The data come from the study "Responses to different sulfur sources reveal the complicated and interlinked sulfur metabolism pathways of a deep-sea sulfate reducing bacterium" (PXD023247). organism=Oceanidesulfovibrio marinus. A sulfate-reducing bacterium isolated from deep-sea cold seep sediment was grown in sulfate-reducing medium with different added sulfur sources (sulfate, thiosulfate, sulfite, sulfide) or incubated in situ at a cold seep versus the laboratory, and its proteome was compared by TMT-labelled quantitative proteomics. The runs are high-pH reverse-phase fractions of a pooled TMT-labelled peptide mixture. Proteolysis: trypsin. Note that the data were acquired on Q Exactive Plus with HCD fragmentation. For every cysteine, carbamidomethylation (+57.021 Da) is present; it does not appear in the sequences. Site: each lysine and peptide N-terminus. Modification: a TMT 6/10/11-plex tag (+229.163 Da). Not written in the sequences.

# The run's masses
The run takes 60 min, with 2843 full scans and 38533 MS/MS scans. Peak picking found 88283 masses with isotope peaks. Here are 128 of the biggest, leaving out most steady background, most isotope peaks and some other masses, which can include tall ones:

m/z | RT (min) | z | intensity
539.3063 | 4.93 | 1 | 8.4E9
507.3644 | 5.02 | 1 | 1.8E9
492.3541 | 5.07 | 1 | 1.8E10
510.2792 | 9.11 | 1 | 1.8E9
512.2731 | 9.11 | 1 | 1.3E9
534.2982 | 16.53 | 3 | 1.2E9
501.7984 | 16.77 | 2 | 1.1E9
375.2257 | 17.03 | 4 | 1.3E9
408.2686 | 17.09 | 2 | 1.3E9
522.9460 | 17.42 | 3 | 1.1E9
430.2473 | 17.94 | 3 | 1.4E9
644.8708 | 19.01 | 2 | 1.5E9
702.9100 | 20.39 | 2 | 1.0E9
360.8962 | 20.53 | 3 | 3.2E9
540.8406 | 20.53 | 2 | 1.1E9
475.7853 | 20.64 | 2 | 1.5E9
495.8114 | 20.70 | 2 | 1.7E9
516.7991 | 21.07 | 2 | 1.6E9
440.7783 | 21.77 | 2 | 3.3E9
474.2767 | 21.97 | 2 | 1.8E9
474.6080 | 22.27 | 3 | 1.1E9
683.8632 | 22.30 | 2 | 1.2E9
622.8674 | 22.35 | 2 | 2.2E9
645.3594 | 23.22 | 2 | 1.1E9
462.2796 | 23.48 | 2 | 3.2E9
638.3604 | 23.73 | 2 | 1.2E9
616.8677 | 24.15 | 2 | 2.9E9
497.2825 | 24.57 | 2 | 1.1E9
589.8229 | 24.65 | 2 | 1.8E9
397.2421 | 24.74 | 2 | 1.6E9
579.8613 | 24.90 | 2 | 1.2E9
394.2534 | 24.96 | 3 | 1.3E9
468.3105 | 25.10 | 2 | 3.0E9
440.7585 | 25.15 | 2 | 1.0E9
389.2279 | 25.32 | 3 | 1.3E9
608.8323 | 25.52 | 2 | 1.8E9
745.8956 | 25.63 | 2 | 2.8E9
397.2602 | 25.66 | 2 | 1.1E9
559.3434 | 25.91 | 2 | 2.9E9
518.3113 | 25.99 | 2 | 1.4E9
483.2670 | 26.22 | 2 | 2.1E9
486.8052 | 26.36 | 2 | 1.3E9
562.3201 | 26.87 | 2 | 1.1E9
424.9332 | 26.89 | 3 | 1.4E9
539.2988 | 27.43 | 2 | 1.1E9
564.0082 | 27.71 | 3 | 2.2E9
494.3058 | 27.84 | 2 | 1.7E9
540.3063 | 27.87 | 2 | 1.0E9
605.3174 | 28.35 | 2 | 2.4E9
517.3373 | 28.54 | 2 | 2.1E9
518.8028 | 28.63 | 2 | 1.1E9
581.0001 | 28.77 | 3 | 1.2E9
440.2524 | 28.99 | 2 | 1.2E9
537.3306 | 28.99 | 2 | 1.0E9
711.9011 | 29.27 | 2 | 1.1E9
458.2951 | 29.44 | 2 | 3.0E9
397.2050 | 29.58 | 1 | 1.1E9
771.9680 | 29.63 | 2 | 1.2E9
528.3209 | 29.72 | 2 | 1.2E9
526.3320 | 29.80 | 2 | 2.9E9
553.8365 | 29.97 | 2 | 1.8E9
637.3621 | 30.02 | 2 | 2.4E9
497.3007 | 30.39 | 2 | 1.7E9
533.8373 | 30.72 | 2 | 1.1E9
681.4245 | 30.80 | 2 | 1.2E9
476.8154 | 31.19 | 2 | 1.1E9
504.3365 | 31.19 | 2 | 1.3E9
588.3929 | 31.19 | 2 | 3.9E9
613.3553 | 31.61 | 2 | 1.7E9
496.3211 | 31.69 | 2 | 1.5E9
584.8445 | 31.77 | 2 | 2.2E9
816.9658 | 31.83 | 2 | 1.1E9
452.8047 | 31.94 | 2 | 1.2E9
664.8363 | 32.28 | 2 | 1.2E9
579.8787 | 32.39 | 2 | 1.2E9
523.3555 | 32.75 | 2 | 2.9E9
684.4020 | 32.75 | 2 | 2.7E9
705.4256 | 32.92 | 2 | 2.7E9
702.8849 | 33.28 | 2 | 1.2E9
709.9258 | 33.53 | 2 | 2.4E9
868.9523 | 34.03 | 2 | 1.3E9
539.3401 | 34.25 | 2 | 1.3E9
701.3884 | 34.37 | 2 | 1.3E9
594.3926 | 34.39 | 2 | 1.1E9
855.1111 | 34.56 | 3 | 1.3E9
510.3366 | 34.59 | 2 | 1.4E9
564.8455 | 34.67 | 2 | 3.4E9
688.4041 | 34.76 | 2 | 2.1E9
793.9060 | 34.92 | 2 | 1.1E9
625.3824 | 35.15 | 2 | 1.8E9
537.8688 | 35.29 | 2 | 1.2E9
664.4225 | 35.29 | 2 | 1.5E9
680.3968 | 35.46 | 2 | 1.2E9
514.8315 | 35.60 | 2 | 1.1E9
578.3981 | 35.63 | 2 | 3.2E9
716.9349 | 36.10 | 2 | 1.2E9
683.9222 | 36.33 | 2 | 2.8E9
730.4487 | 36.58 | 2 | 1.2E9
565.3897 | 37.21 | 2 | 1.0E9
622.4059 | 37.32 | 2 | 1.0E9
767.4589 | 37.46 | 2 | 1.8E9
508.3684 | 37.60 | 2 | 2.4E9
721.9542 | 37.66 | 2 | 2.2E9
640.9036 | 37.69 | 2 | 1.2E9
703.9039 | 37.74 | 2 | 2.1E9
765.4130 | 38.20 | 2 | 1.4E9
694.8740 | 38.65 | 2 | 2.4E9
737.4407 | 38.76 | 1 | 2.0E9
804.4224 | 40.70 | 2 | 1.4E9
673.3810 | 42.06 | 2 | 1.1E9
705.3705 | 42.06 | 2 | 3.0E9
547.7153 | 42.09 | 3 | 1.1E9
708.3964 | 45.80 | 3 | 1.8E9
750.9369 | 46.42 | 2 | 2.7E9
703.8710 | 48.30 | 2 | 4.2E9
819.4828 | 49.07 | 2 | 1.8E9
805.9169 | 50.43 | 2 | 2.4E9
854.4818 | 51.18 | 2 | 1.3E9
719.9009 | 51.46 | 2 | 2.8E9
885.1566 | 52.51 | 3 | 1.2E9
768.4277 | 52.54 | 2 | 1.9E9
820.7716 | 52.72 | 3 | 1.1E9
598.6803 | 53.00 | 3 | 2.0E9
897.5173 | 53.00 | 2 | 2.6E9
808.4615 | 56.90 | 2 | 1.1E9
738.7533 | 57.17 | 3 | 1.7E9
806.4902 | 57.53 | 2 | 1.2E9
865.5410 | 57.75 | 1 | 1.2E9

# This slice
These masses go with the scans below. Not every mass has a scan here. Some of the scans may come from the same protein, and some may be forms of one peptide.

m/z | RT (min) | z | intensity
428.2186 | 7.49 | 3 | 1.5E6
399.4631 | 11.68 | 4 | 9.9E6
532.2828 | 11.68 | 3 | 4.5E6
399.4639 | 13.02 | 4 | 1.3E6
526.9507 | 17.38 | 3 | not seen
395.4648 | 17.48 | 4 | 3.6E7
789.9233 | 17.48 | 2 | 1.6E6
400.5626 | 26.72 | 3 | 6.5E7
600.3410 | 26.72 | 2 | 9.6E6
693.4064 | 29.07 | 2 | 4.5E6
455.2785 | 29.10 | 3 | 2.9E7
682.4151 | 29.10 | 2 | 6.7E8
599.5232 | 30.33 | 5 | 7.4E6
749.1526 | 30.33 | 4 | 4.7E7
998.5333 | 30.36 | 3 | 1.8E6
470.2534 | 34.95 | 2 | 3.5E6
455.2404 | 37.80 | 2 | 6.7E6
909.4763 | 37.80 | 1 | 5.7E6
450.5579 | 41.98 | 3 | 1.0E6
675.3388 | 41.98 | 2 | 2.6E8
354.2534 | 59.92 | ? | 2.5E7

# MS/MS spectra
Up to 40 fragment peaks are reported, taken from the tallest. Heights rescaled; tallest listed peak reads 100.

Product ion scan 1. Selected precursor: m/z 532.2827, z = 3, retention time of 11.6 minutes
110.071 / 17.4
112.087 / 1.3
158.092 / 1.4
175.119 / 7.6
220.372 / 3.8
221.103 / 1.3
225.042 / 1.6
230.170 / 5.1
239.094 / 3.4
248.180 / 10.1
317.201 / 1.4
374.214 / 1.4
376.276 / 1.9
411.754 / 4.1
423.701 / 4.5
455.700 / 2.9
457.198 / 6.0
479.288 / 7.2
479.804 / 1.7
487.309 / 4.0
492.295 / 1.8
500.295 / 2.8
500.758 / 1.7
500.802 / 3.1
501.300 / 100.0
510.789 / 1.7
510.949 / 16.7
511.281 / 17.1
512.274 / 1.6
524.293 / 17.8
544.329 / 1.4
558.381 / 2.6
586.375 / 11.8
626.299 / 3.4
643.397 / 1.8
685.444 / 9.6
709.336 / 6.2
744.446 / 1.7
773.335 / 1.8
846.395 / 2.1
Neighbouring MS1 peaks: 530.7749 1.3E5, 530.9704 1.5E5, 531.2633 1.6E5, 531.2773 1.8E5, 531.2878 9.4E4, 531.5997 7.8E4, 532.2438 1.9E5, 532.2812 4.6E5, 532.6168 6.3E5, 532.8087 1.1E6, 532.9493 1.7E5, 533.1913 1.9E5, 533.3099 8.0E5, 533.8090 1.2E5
Shortlist:
1. SLGVVHM(ox)DHQAR: 99%
Source protein: Formate dehydrogenase-N subunit alpha (fdnG, A0ABX6NIA5)
What each peak is:
110.071 / 17.4 <imm H>
112.087 / 1.3 <imm R-NH3>
158.092 / 1.4 <y1-NH3>
175.119 / 7.6 <y1>
220.372 / 3.8 <?>
221.103 / 1.3 <?>
225.042 / 1.6 <?>
230.170 / 5.1 <intact tag>
239.094 / 3.4 <?>
248.180 / 10.1 <?>
317.201 / 1.4 <b1>
374.214 / 1.4 <y3>
376.276 / 1.9 <?>
411.754 / 4.1 <b6++>
423.701 / 4.5 <y7-CH4SO++>
455.700 / 2.9 <y7++>
457.198 / 6.0 <?>
479.288 / 7.2 <?>
479.804 / 1.7 <?>
487.309 / 4.0 <b3>
492.295 / 1.8 <?>
500.295 / 2.8 <?>
500.758 / 1.7 <?>
500.802 / 3.1 <?>
501.300 / 100.0 <?>
510.789 / 1.7 <?>
510.949 / 16.7 <prec-CH4SO+++>
511.281 / 17.1 <prec-CH4SO+++ isotope>
512.274 / 1.6 <?>
524.293 / 17.8 <?>
544.329 / 1.4 <?>
558.381 / 2.6 <a4>
586.375 / 11.8 <b4>
626.299 / 3.4 <y5>
643.397 / 1.8 <?>
685.444 / 9.6 <b5>
709.336 / 6.2 <y6-CH4SO>
744.446 / 1.7 <?>
773.335 / 1.8 <y6>
846.395 / 2.1 <y7-CH4SO>

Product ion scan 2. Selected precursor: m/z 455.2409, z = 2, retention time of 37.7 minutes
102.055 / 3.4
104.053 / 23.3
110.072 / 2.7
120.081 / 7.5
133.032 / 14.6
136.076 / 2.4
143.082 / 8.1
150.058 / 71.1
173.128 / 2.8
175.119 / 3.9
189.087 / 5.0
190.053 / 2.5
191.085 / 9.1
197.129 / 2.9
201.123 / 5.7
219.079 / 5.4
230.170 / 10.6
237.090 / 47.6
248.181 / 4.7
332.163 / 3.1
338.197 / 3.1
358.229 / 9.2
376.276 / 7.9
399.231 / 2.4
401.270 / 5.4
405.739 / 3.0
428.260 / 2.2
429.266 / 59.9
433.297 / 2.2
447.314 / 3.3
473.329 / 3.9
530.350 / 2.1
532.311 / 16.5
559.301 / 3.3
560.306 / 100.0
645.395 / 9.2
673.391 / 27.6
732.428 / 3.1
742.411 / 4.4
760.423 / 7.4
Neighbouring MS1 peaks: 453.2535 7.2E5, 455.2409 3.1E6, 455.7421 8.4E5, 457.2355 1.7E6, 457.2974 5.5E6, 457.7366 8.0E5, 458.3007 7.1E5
Shortlist:
1. GAAMLSM: 98%
Source protein: Formate dehydrogenase-N subunit alpha (fdnG, A0ABX6NIA5)
What each peak is:
102.055 / 3.4 <?>
104.053 / 23.3 <imm M>
110.072 / 2.7 <?>
120.081 / 7.5 <?>
133.032 / 14.6 <?>
136.076 / 2.4 <?>
143.082 / 8.1 <internal AA>
150.058 / 71.1 <y1>
173.128 / 2.8 <internal LS-CO>
175.119 / 3.9 <?>
189.087 / 5.0 <?>
190.053 / 2.5 <?>
191.085 / 9.1 <?>
197.129 / 2.9 <?>
201.123 / 5.7 <internal LS>
219.079 / 5.4 <y2-H2O>
230.170 / 10.6 <intact tag>
237.090 / 47.6 <y2>
248.181 / 4.7 <?>
332.163 / 3.1 <y3-H2O>
338.197 / 3.1 <?>
358.229 / 9.2 <b2>
376.276 / 7.9 <?>
399.231 / 2.4 <?>
401.270 / 5.4 <a3>
405.739 / 3.0 <?>
428.260 / 2.2 <?>
429.266 / 59.9 <b3>
433.297 / 2.2 <?>
447.314 / 3.3 <?>
473.329 / 3.9 <?>
530.350 / 2.1 <?>
532.311 / 16.5 <a4>
559.301 / 3.3 <?>
560.306 / 100.0 <b4>
645.395 / 9.2 <a5>
673.391 / 27.6 <b5>
732.428 / 3.1 <a6>
742.411 / 4.4 <b6-H2O>
760.423 / 7.4 <b6>

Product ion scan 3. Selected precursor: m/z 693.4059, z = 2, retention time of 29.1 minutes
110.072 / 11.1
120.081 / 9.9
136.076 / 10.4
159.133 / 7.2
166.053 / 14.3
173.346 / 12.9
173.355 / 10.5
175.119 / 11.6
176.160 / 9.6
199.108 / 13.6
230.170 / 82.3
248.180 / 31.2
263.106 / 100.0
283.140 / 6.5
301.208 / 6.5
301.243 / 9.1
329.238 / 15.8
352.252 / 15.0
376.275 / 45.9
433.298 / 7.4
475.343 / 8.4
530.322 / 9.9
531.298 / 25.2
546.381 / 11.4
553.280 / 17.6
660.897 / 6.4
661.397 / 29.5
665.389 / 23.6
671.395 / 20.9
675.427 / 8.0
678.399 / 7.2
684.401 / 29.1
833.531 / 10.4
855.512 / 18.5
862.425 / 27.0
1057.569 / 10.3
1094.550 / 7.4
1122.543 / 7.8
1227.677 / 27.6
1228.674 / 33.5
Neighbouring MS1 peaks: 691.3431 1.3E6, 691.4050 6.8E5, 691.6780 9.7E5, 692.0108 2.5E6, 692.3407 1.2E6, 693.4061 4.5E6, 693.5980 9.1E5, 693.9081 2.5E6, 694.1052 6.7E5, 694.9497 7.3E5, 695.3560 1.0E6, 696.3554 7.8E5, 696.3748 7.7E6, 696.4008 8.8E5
Shortlist:
1. VSDITGVSK with a sodium ion in place of a proton (+21.982 Da); the site is not settled: 35%
Source protein: Formate dehydrogenase-N subunit alpha (fdnG, A0ABX6NIA5), if the peptide is right
What each peak is:
110.072 / 11.1 <?>
120.081 / 9.9 <?>
136.076 / 10.4 <?>
159.133 / 7.2 <?>
166.053 / 14.3 <?>
173.346 / 12.9 <?>
173.355 / 10.5 <?>
175.119 / 11.6 <?>
176.160 / 9.6 <?>
199.108 / 13.6 <?>
230.170 / 82.3 <intact tag>
248.180 / 31.2 <?>
263.106 / 100.0 <?>
283.140 / 6.5 <?>
301.208 / 6.5 <?>
301.243 / 9.1 <a1>
329.238 / 15.8 <b1>
352.252 / 15.0 <?>
376.275 / 45.9 <y1>
433.298 / 7.4 <?>
475.343 / 8.4 <?>
530.322 / 9.9 <?>
531.298 / 25.2 <?>
546.381 / 11.4 <?>
553.280 / 17.6 <b3>
660.897 / 6.4 <?>
661.397 / 29.5 <?>
665.389 / 23.6 <?>
671.395 / 20.9 <?>
675.427 / 8.0 <?>
678.399 / 7.2 <?>
684.401 / 29.1 <prec-H2O++>
833.531 / 10.4 <y6>
855.512 / 18.5 <?>
862.425 / 27.0 <?>
1057.569 / 10.3 <y8>
1094.550 / 7.4 <?>
1122.543 / 7.8 <?>
1227.677 / 27.6 <?>
1228.674 / 33.5 <?>

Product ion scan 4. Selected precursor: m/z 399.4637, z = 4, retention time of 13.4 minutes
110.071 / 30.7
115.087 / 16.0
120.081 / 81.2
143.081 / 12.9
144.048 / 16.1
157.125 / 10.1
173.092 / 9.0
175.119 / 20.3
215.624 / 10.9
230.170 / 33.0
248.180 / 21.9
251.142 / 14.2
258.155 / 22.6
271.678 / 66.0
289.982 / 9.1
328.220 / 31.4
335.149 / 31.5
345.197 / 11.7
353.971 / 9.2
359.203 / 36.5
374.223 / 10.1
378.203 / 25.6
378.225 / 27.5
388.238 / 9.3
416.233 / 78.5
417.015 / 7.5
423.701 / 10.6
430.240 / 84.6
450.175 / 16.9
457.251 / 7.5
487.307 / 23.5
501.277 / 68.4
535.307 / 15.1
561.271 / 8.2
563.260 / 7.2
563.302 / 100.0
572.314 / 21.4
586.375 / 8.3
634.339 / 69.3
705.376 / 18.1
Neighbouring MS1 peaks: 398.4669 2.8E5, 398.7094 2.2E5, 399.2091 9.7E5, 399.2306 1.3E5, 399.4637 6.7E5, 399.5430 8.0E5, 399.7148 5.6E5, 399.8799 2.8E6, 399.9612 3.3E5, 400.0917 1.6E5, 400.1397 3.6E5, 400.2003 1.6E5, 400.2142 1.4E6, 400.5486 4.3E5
The same neutral mass as scan 1, in a different charge state, but 2 min later. The peaks in common include that scan's b3, b4 and y1.
Shortlist:
1. SLGVVHM(ox)DHQAR: 90%
Source protein: Formate dehydrogenase-N subunit alpha (fdnG, A0ABX6NIA5)
What each peak is:
110.071 / 30.7 <imm H>
115.087 / 16.0 <?>
120.081 / 81.2 <?>
143.081 / 12.9 <?>
144.048 / 16.1 <?>
157.125 / 10.1 <?>
173.092 / 9.0 <?>
175.119 / 20.3 <y1>
215.624 / 10.9 <?>
230.170 / 33.0 <intact tag>
248.180 / 21.9 <?>
251.142 / 14.2 <?>
258.155 / 22.6 <?>
271.678 / 66.0 <?>
289.982 / 9.1 <?>
328.220 / 31.4 <?>
335.149 / 31.5 <?>
345.197 / 11.7 <?>
353.971 / 9.2 <?>
359.203 / 36.5 <?>
374.223 / 10.1 <?>
378.203 / 25.6 <?>
378.225 / 27.5 <?>
388.238 / 9.3 <?>
416.233 / 78.5 <?>
417.015 / 7.5 <?>
423.701 / 10.6 <?>
430.240 / 84.6 <?>
450.175 / 16.9 <?>
457.251 / 7.5 <?>
487.307 / 23.5 <b3>
501.277 / 68.4 <?>
535.307 / 15.1 <?>
561.271 / 8.2 <?>
563.260 / 7.2 <?>
563.302 / 100.0 <?>
572.314 / 21.4 <?>
586.375 / 8.3 <b4>
634.339 / 69.3 <?>
705.376 / 18.1 <?>

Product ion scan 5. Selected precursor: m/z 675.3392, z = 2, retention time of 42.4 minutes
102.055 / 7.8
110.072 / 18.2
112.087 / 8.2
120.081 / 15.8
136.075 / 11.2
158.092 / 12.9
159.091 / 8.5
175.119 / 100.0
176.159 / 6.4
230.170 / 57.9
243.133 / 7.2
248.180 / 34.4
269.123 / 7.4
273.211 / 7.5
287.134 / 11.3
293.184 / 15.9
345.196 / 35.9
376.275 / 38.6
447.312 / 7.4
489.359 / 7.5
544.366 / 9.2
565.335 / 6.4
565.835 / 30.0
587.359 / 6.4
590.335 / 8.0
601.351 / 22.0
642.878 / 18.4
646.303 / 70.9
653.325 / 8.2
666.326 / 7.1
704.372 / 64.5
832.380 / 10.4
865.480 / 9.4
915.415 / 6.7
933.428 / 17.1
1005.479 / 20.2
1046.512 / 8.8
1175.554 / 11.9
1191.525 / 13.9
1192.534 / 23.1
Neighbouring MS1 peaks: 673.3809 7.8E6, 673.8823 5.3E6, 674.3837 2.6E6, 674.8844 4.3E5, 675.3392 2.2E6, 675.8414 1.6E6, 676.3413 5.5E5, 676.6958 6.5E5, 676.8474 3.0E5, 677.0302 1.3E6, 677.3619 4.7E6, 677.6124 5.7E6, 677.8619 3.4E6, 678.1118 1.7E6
Shortlist:
1. DWDWTLER: 99%
Source protein: Formate dehydrogenase-N subunit alpha (fdnG, A0ABX6NIA5)
What each peak is:
102.055 / 7.8 <imm E>
110.072 / 18.2 <?>
112.087 / 8.2 <imm R-NH3>
120.081 / 15.8 <?>
136.075 / 11.2 <?>
158.092 / 12.9 <y1-NH3>
159.091 / 8.5 <imm W>
175.119 / 100.0 <y1>
176.159 / 6.4 <?>
230.170 / 57.9 <intact tag>
243.133 / 7.2 <internal LE>
248.180 / 34.4 <?>
269.123 / 7.4 <?>
273.211 / 7.5 <?>
287.134 / 11.3 <y2-NH3>
293.184 / 15.9 <?>
345.196 / 35.9 <b1>
376.275 / 38.6 <?>
447.312 / 7.4 <?>
489.359 / 7.5 <?>
544.366 / 9.2 <?>
565.335 / 6.4 <?>
565.835 / 30.0 <?>
587.359 / 6.4 <?>
590.335 / 8.0 <?>
601.351 / 22.0 <?>
642.878 / 18.4 <?>
646.303 / 70.9 <b3>
653.325 / 8.2 <?>
666.326 / 7.1 <prec-H2O++>
704.372 / 64.5 <y5>
832.380 / 10.4 <b4>
865.480 / 9.4 <?>
915.415 / 6.7 <b5-H2O>
933.428 / 17.1 <b5>
1005.479 / 20.2 <y7>
1046.512 / 8.8 <b6>
1175.554 / 11.9 <b7>
1191.525 / 13.9 <?>
1192.534 / 23.1 <?>

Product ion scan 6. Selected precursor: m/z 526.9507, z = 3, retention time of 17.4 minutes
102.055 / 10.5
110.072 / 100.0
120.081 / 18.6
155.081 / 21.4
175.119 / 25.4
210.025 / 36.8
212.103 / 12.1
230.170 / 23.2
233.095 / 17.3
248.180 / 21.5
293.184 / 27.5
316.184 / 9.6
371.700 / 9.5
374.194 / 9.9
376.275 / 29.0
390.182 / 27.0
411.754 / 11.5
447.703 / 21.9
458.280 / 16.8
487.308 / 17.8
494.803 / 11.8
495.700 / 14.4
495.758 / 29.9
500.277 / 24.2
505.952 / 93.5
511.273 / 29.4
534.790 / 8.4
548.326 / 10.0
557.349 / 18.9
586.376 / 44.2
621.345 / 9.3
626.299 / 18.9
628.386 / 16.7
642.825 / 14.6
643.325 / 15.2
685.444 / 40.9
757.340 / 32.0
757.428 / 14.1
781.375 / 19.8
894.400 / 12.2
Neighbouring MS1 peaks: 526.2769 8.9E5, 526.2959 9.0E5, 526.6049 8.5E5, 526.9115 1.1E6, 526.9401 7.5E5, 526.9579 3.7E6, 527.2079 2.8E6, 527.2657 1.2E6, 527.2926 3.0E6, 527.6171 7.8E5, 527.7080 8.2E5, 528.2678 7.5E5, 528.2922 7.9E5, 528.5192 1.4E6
Compared with scan 4, the neutral mass is about 16.00 Da lighter. Recurring here: scan 4's b3, b4 and y1.
Shortlist:
1. SLGVVHMDHQAR: 99%
Source protein: Formate dehydrogenase-N subunit alpha (fdnG, A0ABX6NIA5)
What each peak is:
102.055 / 10.5 <?>
110.072 / 100.0 <imm H>
120.081 / 18.6 <?>
155.081 / 21.4 <?>
175.119 / 25.4 <y1>
210.025 / 36.8 <?>
212.103 / 12.1 <?>
230.170 / 23.2 <intact tag>
233.095 / 17.3 <?>
248.180 / 21.5 <?>
293.184 / 27.5 <?>
316.184 / 9.6 <?>
371.700 / 9.5 <?>
374.194 / 9.9 <?>
376.275 / 29.0 <?>
390.182 / 27.0 <?>
411.754 / 11.5 <b6++>
447.703 / 21.9 <y7++>
458.280 / 16.8 <?>
487.308 / 17.8 <b3>
494.803 / 11.8 <?>
495.700 / 14.4 <?>
495.758 / 29.9 <?>
500.277 / 24.2 <?>
505.952 / 93.5 <?>
511.273 / 29.4 <y4>
534.790 / 8.4 <b8++>
548.326 / 10.0 <?>
557.349 / 18.9 <?>
586.376 / 44.2 <b4>
621.345 / 9.3 <?>
626.299 / 18.9 <y5>
628.386 / 16.7 <?>
642.825 / 14.6 <?>
643.325 / 15.2 <?>
685.444 / 40.9 <b5>
757.340 / 32.0 <y6>
757.428 / 14.1 <?>
781.375 / 19.8 <?>
894.400 / 12.2 <y7>

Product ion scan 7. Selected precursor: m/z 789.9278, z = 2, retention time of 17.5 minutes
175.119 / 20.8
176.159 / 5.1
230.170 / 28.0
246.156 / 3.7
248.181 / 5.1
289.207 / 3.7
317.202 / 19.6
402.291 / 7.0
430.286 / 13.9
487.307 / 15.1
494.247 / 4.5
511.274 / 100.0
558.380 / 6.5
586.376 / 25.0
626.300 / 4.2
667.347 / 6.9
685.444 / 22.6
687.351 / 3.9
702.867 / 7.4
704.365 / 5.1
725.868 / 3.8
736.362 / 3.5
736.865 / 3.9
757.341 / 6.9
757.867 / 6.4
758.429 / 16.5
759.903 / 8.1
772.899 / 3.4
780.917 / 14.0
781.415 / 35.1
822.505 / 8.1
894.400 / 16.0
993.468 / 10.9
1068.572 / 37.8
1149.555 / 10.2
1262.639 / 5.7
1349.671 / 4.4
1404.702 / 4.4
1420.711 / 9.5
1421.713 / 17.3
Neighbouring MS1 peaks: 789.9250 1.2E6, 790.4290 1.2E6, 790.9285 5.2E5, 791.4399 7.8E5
Same neutral mass as scan 6, in a different charge state and at about the same time. Recurring here: that scan's b3, b4, b5, y1, y4, y5, y6 and y7.
Shortlist:
1. SLGVVHMDHQAR: 90%
Source protein: Formate dehydrogenase-N subunit alpha (fdnG, A0ABX6NIA5)
What each peak is:
175.119 / 20.8 <y1>
176.159 / 5.1 <?>
230.170 / 28.0 <intact tag>
246.156 / 3.7 <y2>
248.181 / 5.1 <?>
289.207 / 3.7 <a1>
317.202 / 19.6 <b1>
402.291 / 7.0 <a2>
430.286 / 13.9 <b2>
487.307 / 15.1 <b3>
494.247 / 4.5 <y4-NH3>
511.274 / 100.0 <y4>
558.380 / 6.5 <a4>
586.376 / 25.0 <b4>
626.300 / 4.2 <y5>
667.347 / 6.9 <b10++>
685.444 / 22.6 <b5>
687.351 / 3.9 <?>
702.867 / 7.4 <b11++>
704.365 / 5.1 <?>
725.868 / 3.8 <?>
736.362 / 3.5 <?>
736.865 / 3.9 <?>
757.341 / 6.9 <y6>
757.867 / 6.4 <?>
758.429 / 16.5 <?>
759.903 / 8.1 <?>
772.899 / 3.4 <?>
780.917 / 14.0 <prec-H2O++>
781.415 / 35.1 <prec-NH3++>
822.505 / 8.1 <b6>
894.400 / 16.0 <y7>
993.468 / 10.9 <y8>
1068.572 / 37.8 <b8>
1149.555 / 10.2 <y10>
1262.639 / 5.7 <y11>
1349.671 / 4.4 <?>
1404.702 / 4.4 <?>
1420.711 / 9.5 <?>
1421.713 / 17.3 <?>

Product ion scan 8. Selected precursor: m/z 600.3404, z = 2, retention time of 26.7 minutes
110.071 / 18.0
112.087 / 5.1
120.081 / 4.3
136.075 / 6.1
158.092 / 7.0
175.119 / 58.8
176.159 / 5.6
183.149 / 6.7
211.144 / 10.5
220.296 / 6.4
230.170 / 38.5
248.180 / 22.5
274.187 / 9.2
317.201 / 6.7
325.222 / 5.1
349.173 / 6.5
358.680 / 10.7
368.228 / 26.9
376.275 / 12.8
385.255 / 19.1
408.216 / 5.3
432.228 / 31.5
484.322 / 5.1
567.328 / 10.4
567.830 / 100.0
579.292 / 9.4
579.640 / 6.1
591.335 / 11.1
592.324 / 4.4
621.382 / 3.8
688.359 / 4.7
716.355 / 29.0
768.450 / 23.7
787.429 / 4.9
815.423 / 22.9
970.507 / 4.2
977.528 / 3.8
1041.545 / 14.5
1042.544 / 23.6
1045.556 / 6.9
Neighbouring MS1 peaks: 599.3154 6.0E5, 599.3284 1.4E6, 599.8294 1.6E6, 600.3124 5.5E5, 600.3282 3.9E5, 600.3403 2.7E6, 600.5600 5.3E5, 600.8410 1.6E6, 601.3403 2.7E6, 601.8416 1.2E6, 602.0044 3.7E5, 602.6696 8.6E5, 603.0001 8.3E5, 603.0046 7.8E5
Shortlist:
1. SDFHVPLR: 99%
Source protein: Formate dehydrogenase-N subunit alpha (fdnG, A0ABX6NIA5)
What each peak is:
110.071 / 18.0 <imm H>
112.087 / 5.1 <imm R-NH3>
120.081 / 4.3 <imm F>
136.075 / 6.1 <?>
158.092 / 7.0 <y1-NH3>
175.119 / 58.8 <y1>
176.159 / 5.6 <?>
183.149 / 6.7 <internal PL-CO>
211.144 / 10.5 <internal PL>
220.296 / 6.4 <?>
230.170 / 38.5 <intact tag>
248.180 / 22.5 <?>
274.187 / 9.2 <?>
317.201 / 6.7 <b1>
325.222 / 5.1 <?>
349.173 / 6.5 <?>
358.680 / 10.7 <b4++>
368.228 / 26.9 <y3-NH3>
376.275 / 12.8 <?>
385.255 / 19.1 <y3>
408.216 / 5.3 <b5++>
432.228 / 31.5 <b2>
484.322 / 5.1 <y4>
567.328 / 10.4 <?>
567.830 / 100.0 <?>
579.292 / 9.4 <b3>
579.640 / 6.1 <?>
591.335 / 11.1 <prec-H2O++>
592.324 / 4.4 <?>
621.382 / 3.8 <y5>
688.359 / 4.7 <a4>
716.355 / 29.0 <b4>
768.450 / 23.7 <y6>
787.429 / 4.9 <a5>
815.423 / 22.9 <b5>
970.507 / 4.2 <?>
977.528 / 3.8 <?>
1041.545 / 14.5 <?>
1042.544 / 23.6 <?>
1045.556 / 6.9 <?>

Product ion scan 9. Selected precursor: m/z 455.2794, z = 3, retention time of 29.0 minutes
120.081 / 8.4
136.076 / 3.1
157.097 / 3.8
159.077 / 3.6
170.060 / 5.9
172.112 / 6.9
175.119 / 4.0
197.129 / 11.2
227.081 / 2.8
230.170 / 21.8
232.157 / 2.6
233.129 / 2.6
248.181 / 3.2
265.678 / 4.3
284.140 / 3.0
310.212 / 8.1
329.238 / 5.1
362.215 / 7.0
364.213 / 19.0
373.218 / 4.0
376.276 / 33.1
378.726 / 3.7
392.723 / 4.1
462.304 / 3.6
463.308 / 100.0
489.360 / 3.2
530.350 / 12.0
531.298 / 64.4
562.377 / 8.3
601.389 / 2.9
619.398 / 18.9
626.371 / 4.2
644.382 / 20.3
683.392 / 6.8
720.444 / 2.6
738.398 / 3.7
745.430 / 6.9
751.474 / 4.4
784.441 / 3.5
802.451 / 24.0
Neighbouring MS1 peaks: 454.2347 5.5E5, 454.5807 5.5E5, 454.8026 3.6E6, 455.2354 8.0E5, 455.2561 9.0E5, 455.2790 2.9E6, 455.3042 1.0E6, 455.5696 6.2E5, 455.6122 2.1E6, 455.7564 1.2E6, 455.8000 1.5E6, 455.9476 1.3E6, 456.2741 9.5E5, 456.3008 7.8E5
Shortlist:
1. VSDITGVSK: 99%
Source protein: Formate dehydrogenase-N subunit alpha (fdnG, A0ABX6NIA5)
What each peak is:
120.081 / 8.4 <?>
136.076 / 3.1 <?>
157.097 / 3.8 <internal GV>
159.077 / 3.6 <internal TG>
170.060 / 5.9 <?>
172.112 / 6.9 <?>
175.119 / 4.0 <?>
197.129 / 11.2 <?>
227.081 / 2.8 <?>
230.170 / 21.8 <intact tag>
232.157 / 2.6 <y2++>
233.129 / 2.6 <?>
248.181 / 3.2 <?>
265.678 / 4.3 <?>
284.140 / 3.0 <?>
310.212 / 8.1 <?>
329.238 / 5.1 <b1>
362.215 / 7.0 <?>
364.213 / 19.0 <?>
373.218 / 4.0 <?>
376.276 / 33.1 <y1>
378.726 / 3.7 <?>
392.723 / 4.1 <?>
462.304 / 3.6 <?>
463.308 / 100.0 <y2>
489.360 / 3.2 <?>
530.350 / 12.0 <?>
531.298 / 64.4 <b3>
562.377 / 8.3 <y3>
601.389 / 2.9 <y4-H2O>
619.398 / 18.9 <y4>
626.371 / 4.2 <b4-H2O>
644.382 / 20.3 <b4>
683.392 / 6.8 <?>
720.444 / 2.6 <y5>
738.398 / 3.7 <?>
745.430 / 6.9 <b5>
751.474 / 4.4 <?>
784.441 / 3.5 <b6-H2O>
802.451 / 24.0 <b6>

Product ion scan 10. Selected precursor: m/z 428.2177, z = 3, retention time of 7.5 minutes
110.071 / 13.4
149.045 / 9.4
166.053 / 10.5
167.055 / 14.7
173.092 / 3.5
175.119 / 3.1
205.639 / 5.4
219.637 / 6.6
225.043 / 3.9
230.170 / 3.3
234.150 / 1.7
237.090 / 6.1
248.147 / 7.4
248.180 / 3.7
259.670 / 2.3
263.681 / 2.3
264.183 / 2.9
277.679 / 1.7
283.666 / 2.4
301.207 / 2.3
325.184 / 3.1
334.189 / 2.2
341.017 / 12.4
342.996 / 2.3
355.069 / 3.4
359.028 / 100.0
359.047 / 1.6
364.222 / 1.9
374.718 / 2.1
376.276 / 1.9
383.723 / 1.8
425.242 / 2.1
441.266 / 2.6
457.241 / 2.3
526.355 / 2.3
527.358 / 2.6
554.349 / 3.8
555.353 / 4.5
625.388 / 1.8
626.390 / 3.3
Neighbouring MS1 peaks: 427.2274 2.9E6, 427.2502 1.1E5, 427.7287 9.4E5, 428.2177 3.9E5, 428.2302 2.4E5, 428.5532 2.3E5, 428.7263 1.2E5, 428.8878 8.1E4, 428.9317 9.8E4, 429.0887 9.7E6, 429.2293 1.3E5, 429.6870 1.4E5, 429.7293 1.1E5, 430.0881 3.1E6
Shortlist:
1. AHGATVM(ox)HVD: 60%
Source protein: Formate dehydrogenase-N subunit alpha (fdnG, A0ABX6NIA5), if the peptide is right
What each peak is:
110.071 / 13.4 <imm H>
149.045 / 9.4 <?>
166.053 / 10.5 <?>
167.055 / 14.7 <?>
173.092 / 3.5 <?>
175.119 / 3.1 <?>
205.639 / 5.4 <?>
219.637 / 6.6 <b2++>
225.043 / 3.9 <?>
230.170 / 3.3 <intact tag>
234.150 / 1.7 <?>
237.090 / 6.1 <?>
248.147 / 7.4 <b3++>
248.180 / 3.7 <?>
259.670 / 2.3 <?>
263.681 / 2.3 <?>
264.183 / 2.9 <?>
277.679 / 1.7 <?>
283.666 / 2.4 <b4++>
301.207 / 2.3 <b1>
325.184 / 3.1 <b5-H2O++>
334.189 / 2.2 <b5++>
341.017 / 12.4 <?>
342.996 / 2.3 <?>
355.069 / 3.4 <?>
359.028 / 100.0 <?>
359.047 / 1.6 <?>
364.222 / 1.9 <?>
374.718 / 2.1 <b6-H2O++>
376.276 / 1.9 <?>
383.723 / 1.8 <b6++>
425.242 / 2.1 <?>
441.266 / 2.6 <?>
457.241 / 2.3 <b7++>
526.355 / 2.3 <?>
527.358 / 2.6 <?>
554.349 / 3.8 <?>
555.353 / 4.5 <?>
625.388 / 1.8 <?>
626.390 / 3.3 <?>

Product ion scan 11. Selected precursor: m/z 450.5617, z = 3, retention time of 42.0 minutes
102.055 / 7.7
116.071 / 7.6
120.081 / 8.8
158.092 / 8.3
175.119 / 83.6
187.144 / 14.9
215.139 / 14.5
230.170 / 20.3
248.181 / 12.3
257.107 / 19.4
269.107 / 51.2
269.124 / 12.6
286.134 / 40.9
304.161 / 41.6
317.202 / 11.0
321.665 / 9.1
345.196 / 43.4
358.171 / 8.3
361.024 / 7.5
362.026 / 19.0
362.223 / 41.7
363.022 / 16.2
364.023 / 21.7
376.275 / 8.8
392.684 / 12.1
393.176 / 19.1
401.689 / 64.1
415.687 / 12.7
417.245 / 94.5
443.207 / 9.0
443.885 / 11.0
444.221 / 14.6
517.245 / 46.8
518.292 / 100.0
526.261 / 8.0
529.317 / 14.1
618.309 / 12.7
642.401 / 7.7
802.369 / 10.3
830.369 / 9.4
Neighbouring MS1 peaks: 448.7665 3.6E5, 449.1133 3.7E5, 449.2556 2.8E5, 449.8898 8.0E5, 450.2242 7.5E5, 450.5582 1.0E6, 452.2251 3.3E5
Shortlist:
1. DWDWTLER: 98%
Source protein: Formate dehydrogenase-N subunit alpha (fdnG, A0ABX6NIA5)
What each peak is:
102.055 / 7.7 <imm E>
116.071 / 7.6 <?>
120.081 / 8.8 <?>
158.092 / 8.3 <y1-NH3>
175.119 / 83.6 <y1>
187.144 / 14.9 <internal TL-CO>
215.139 / 14.5 <internal TL>
230.170 / 20.3 <intact tag>
248.181 / 12.3 <?>
257.107 / 19.4 <?>
269.107 / 51.2 <?>
269.124 / 12.6 <?>
286.134 / 40.9 <?>
304.161 / 41.6 <y2>
317.202 / 11.0 <a1>
321.665 / 9.1 <?>
345.196 / 43.4 <b1>
358.171 / 8.3 <?>
361.024 / 7.5 <?>
362.026 / 19.0 <?>
362.223 / 41.7 <?>
363.022 / 16.2 <?>
364.023 / 21.7 <?>
376.275 / 8.8 <?>
392.684 / 12.1 <?>
393.176 / 19.1 <?>
401.689 / 64.1 <y6-NH3++>
415.687 / 12.7 <?>
417.245 / 94.5 <y3>
443.207 / 9.0 <?>
443.885 / 11.0 <?>
444.221 / 14.6 <?>
517.245 / 46.8 <?>
518.292 / 100.0 <y4>
526.261 / 8.0 <?>
529.317 / 14.1 <?>
618.309 / 12.7 <a3>
642.401 / 7.7 <?>
802.369 / 10.3 <y6-NH3>
830.369 / 9.4 <?>

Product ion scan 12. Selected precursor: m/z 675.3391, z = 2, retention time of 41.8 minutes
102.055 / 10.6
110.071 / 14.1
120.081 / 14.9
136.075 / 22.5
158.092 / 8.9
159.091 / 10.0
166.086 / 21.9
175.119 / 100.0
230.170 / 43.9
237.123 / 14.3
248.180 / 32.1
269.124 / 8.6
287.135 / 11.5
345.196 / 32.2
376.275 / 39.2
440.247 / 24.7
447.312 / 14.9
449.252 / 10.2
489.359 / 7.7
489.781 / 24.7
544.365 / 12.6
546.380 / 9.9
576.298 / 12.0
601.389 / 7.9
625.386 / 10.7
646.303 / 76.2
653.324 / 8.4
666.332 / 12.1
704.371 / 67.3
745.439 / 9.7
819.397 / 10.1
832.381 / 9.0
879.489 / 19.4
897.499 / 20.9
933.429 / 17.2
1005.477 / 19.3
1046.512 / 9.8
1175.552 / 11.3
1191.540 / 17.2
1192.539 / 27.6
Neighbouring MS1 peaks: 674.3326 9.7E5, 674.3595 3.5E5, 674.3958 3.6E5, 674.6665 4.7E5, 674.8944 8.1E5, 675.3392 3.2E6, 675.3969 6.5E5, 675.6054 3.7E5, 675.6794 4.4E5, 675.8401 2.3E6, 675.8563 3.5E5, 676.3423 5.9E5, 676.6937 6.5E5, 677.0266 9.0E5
The same precursor as scan 5. Shared peaks include that scan's b3, b4, b5, b6, b7, y1, y5 and y7.
Shortlist:
1. DWDWTLER: 99%
Source protein: Formate dehydrogenase-N subunit alpha (fdnG, A0ABX6NIA5)
What each peak is:
102.055 / 10.6 <imm E>
110.071 / 14.1 <?>
120.081 / 14.9 <?>
136.075 / 22.5 <?>
158.092 / 8.9 <y1-NH3>
159.091 / 10.0 <imm W>
166.086 / 21.9 <?>
175.119 / 100.0 <y1>
230.170 / 43.9 <intact tag>
237.123 / 14.3 <?>
248.180 / 32.1 <?>
269.124 / 8.6 <?>
287.135 / 11.5 <y2-NH3>
345.196 / 32.2 <b1>
376.275 / 39.2 <?>
440.247 / 24.7 <?>
447.312 / 14.9 <?>
449.252 / 10.2 <?>
489.359 / 7.7 <?>
489.781 / 24.7 <?>
544.365 / 12.6 <?>
546.380 / 9.9 <?>
576.298 / 12.0 <?>
601.389 / 7.9 <?>
625.386 / 10.7 <?>
646.303 / 76.2 <b3>
653.324 / 8.4 <?>
666.332 / 12.1 <prec-H2O++>
704.371 / 67.3 <y5>
745.439 / 9.7 <?>
819.397 / 10.1 <y6>
832.381 / 9.0 <b4>
879.489 / 19.4 <?>
897.499 / 20.9 <?>
933.429 / 17.2 <b5>
1005.477 / 19.3 <y7>
1046.512 / 9.8 <b6>
1175.552 / 11.3 <b7>
1191.540 / 17.2 <?>
1192.539 / 27.6 <?>

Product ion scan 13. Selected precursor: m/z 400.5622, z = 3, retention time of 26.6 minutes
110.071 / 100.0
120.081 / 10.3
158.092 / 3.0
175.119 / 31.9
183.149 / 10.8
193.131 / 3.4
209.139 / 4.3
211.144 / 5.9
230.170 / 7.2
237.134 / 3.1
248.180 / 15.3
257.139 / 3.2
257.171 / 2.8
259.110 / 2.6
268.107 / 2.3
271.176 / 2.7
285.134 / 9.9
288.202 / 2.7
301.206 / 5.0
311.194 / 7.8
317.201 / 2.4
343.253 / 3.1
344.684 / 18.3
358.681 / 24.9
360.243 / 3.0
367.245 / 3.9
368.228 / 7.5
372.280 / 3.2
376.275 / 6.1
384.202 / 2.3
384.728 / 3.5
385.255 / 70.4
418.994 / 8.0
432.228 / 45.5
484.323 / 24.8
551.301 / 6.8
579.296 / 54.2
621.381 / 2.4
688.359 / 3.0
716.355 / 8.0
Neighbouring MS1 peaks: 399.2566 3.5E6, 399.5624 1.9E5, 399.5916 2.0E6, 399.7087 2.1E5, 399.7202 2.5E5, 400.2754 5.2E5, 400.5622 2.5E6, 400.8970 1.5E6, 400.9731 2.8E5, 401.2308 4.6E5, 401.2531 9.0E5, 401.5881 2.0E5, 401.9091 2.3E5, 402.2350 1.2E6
Same neutral mass as scan 8, in a different charge state and at about the same time. The peaks in common include that scan's b2, b3, b4, b4++, y1, y3, y4 and y5.
Shortlist:
1. SDFHVPLR: 99%
Source protein: Formate dehydrogenase-N subunit alpha (fdnG, A0ABX6NIA5)
What each peak is:
110.071 / 100.0 <imm H>
120.081 / 10.3 <imm F>
158.092 / 3.0 <y1-NH3>
175.119 / 31.9 <y1>
183.149 / 10.8 <internal PL-CO>
193.131 / 3.4 <y3++>
209.139 / 4.3 <internal HV-CO>
211.144 / 5.9 <internal PL>
230.170 / 7.2 <intact tag>
237.134 / 3.1 <internal HV>
248.180 / 15.3 <?>
257.139 / 3.2 <internal FH-CO>
257.171 / 2.8 <?>
259.110 / 2.6 <?>
268.107 / 2.3 <?>
271.176 / 2.7 <y2-NH3>
285.134 / 9.9 <internal FH>
288.202 / 2.7 <y2>
301.206 / 5.0 <?>
311.194 / 7.8 <y5++>
317.201 / 2.4 <b1>
343.253 / 3.1 <?>
344.684 / 18.3 <?>
358.681 / 24.9 <b4++>
360.243 / 3.0 <?>
367.245 / 3.9 <y3-H2O>
368.228 / 7.5 <y3-NH3>
372.280 / 3.2 <?>
376.275 / 6.1 <?>
384.202 / 2.3 <internal FHV>
384.728 / 3.5 <y6++>
385.255 / 70.4 <y3>
418.994 / 8.0 <?>
432.228 / 45.5 <b2>
484.323 / 24.8 <y4>
551.301 / 6.8 <a3>
579.296 / 54.2 <b3>
621.381 / 2.4 <y5>
688.359 / 3.0 <a4>
716.355 / 8.0 <b4>

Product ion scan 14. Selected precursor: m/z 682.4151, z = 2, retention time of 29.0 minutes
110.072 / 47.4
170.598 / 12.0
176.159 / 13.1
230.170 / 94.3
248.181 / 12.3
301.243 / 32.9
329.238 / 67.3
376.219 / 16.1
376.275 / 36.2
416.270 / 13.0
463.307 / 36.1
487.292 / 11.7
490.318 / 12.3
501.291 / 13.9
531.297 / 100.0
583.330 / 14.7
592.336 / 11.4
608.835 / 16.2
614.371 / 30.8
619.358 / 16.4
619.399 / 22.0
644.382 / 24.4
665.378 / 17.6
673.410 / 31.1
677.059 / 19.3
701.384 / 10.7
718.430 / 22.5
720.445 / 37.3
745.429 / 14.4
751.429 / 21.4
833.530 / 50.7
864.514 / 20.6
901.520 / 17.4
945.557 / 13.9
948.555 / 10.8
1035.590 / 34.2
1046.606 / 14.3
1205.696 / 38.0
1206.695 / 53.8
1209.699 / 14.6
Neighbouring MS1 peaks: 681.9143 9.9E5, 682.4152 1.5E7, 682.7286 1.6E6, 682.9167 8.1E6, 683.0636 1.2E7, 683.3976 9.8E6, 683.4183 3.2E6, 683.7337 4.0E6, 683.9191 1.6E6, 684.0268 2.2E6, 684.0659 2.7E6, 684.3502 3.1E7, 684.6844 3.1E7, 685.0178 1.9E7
Same neutral mass as scan 9, at another charge and at about the same time. Recurring here: scan 9's b1, b3, b4, b5, y1, y2, y4 and y5.
Shortlist:
1. VSDITGVSK: 99%
Source protein: Formate dehydrogenase-N subunit alpha (fdnG, A0ABX6NIA5)
What each peak is:
110.072 / 47.4 <?>
170.598 / 12.0 <?>
176.159 / 13.1 <?>
230.170 / 94.3 <intact tag>
248.181 / 12.3 <?>
301.243 / 32.9 <a1>
329.238 / 67.3 <b1>
376.219 / 16.1 <?>
376.275 / 36.2 <y1>
416.270 / 13.0 <b2>
463.307 / 36.1 <y2>
487.292 / 11.7 <?>
490.318 / 12.3 <?>
501.291 / 13.9 <?>
531.297 / 100.0 <b3>
583.330 / 14.7 <?>
592.336 / 11.4 <?>
608.835 / 16.2 <?>
614.371 / 30.8 <?>
619.358 / 16.4 <?>
619.399 / 22.0 <y4>
644.382 / 24.4 <b4>
665.378 / 17.6 <?>
673.410 / 31.1 <prec-H2O++>
677.059 / 19.3 <?>
701.384 / 10.7 <?>
718.430 / 22.5 <?>
720.445 / 37.3 <y5>
745.429 / 14.4 <b5>
751.429 / 21.4 <?>
833.530 / 50.7 <y6>
864.514 / 20.6 <?>
901.520 / 17.4 <b7>
945.557 / 13.9 <?>
948.555 / 10.8 <y7>
1035.590 / 34.2 <y8>
1046.606 / 14.3 <?>
1205.696 / 38.0 <?>
1206.695 / 53.8 <?>
1209.699 / 14.6 <?>
Looks chimeric with: VLGDHLHTNLVENK, 3+, precursor 683.06. Ions: y2 490.318, b4 614.371, y3 619.358, y4 718.430, b5 751.429, b6 864.514, y6 945.557, y7 1046.606

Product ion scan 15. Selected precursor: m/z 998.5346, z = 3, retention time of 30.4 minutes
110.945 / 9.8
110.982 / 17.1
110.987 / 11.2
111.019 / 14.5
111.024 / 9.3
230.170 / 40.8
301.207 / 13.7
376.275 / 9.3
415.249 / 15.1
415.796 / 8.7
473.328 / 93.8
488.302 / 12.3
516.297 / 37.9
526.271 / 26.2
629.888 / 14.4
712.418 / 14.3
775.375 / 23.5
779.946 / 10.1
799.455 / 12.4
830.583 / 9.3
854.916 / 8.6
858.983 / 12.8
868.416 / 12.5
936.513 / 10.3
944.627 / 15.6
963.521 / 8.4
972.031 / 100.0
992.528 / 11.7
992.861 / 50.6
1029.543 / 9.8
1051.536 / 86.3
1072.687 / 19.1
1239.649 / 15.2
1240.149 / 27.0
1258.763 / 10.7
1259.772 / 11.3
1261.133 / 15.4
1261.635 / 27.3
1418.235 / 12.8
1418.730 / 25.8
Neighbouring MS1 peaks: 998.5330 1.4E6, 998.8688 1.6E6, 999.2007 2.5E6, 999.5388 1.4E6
Shortlist:
1. ANTPVSHDPESANWWQNKPK: 99%
Source protein: Formate dehydrogenase-N subunit alpha (fdnG, A0ABX6NIA5)
What each peak is:
110.945 / 9.8 <?>
110.982 / 17.1 <?>
110.987 / 11.2 <?>
111.019 / 14.5 <?>
111.024 / 9.3 <?>
230.170 / 40.8 <intact tag>
301.207 / 13.7 <b1>
376.275 / 9.3 <y1>
415.249 / 15.1 <b2>
415.796 / 8.7 <y3++>
473.328 / 93.8 <y2>
488.302 / 12.3 <a3>
516.297 / 37.9 <b3>
526.271 / 26.2 <b8++>
629.888 / 14.4 <y6++>
712.418 / 14.3 <b5>
775.375 / 23.5 <b13++>
779.946 / 10.1 <y8++>
799.455 / 12.4 <b6>
830.583 / 9.3 <y3>
854.916 / 8.6 <?>
858.983 / 12.8 <y10++>
868.416 / 12.5 <b14++>
936.513 / 10.3 <b7>
944.627 / 15.6 <y4>
963.521 / 8.4 <y12-NH3++>
972.031 / 100.0 <y12++>
992.528 / 11.7 <prec-H2O+++>
992.861 / 50.6 <prec-NH3+++>
1029.543 / 9.8 <y13++>
1051.536 / 86.3 <b8>
1072.687 / 19.1 <y5>
1239.649 / 15.2 <y17++>
1240.149 / 27.0 <y17++ isotope>
1258.763 / 10.7 <y6>
1259.772 / 11.3 <y6 isotope>
1261.133 / 15.4 <b18++>
1261.635 / 27.3 <b18++ isotope>
1418.235 / 12.8 <?>
1418.730 / 25.8 <?>

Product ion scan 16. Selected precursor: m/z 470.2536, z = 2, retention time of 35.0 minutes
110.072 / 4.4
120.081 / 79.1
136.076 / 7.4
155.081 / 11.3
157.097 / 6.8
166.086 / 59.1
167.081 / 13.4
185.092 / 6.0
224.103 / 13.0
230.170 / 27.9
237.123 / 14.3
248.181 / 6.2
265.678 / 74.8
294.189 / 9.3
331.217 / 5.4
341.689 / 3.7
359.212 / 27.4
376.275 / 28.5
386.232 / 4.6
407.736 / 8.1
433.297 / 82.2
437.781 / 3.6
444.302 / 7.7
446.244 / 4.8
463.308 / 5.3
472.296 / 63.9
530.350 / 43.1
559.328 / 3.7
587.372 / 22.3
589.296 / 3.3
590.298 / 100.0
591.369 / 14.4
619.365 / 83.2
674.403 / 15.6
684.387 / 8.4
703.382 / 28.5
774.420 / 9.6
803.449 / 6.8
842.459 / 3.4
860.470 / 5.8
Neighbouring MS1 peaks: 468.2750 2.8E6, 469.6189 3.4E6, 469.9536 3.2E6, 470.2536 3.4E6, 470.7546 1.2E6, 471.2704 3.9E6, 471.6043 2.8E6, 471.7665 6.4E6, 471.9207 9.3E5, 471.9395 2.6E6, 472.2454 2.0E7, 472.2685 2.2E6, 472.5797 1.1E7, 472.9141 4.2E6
Shortlist:
1. SGTDIAF: 80%
Source protein: Formate dehydrogenase-N subunit alpha (fdnG, A0ABX6NIA5), if the peptide is right
What each peak is:
110.072 / 4.4 <?>
120.081 / 79.1 <imm F>
136.076 / 7.4 <?>
155.081 / 11.3 <?>
157.097 / 6.8 <?>
166.086 / 59.1 <y1>
167.081 / 13.4 <?>
185.092 / 6.0 <?>
224.103 / 13.0 <?>
230.170 / 27.9 <intact tag>
237.123 / 14.3 <y2>
248.181 / 6.2 <?>
265.678 / 74.8 <?>
294.189 / 9.3 <?>
331.217 / 5.4 <?>
341.689 / 3.7 <?>
359.212 / 27.4 <?>
376.275 / 28.5 <?>
386.232 / 4.6 <?>
407.736 / 8.1 <?>
433.297 / 82.2 <?>
437.781 / 3.6 <?>
444.302 / 7.7 <?>
446.244 / 4.8 <?>
463.308 / 5.3 <?>
472.296 / 63.9 <?>
530.350 / 43.1 <?>
559.328 / 3.7 <?>
587.372 / 22.3 <?>
589.296 / 3.3 <?>
590.298 / 100.0 <b4>
591.369 / 14.4 <?>
619.365 / 83.2 <?>
674.403 / 15.6 <?>
684.387 / 8.4 <?>
703.382 / 28.5 <b5>
774.420 / 9.6 <b6>
803.449 / 6.8 <?>
842.459 / 3.4 <?>
860.470 / 5.8 <?>

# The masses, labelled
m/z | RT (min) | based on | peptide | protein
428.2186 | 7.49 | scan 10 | AHGATVM(ox)HVD (uncertain) | fdnG, if the peptide is right
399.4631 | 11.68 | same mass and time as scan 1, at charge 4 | SLGVVHM(ox)DHQAR | fdnG
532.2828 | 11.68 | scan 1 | SLGVVHM(ox)DHQAR | fdnG
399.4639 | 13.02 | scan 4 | SLGVVHM(ox)DHQAR | fdnG
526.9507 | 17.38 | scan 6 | SLGVVHMDHQAR | fdnG
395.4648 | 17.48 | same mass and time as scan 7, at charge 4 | SLGVVHMDHQAR | fdnG
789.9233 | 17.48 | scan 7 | SLGVVHMDHQAR | fdnG
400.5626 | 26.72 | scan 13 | SDFHVPLR | fdnG
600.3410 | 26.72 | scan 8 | SDFHVPLR | fdnG
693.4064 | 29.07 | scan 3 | VSDITGVSK, carrying a sodium ion in place of a proton (+21.982 Da) at an undetermined site (only a guess) | fdnG, if the peptide is right
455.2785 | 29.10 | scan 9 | VSDITGVSK | fdnG
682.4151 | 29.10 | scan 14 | VSDITGVSK | fdnG
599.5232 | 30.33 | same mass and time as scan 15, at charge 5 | ANTPVSHDPESANWWQNKPK | fdnG
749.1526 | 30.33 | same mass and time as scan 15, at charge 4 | ANTPVSHDPESANWWQNKPK | fdnG
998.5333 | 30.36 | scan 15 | ANTPVSHDPESANWWQNKPK | fdnG
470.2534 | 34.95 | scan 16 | SGTDIAF (uncertain) | fdnG, if the peptide is right
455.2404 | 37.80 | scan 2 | GAAMLSM | fdnG
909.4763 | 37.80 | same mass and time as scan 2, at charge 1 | GAAMLSM | fdnG
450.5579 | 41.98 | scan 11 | DWDWTLER | fdnG
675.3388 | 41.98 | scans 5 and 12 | DWDWTLER | fdnG
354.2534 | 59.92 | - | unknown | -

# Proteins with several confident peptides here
- Scans 1, 2, 4, 5, 6, 7, 8, 9, 11, 12, 13, 14 and 15: 6 peptides of Formate dehydrogenase-N subunit alpha (fdnG, A0ABX6NIA5). These scans cover residues 88-94, 118-125, 176-187, 261-268, 368-376 and 476-495 of its 1012 residues. Scans 3, 10 and 16 may belong here too.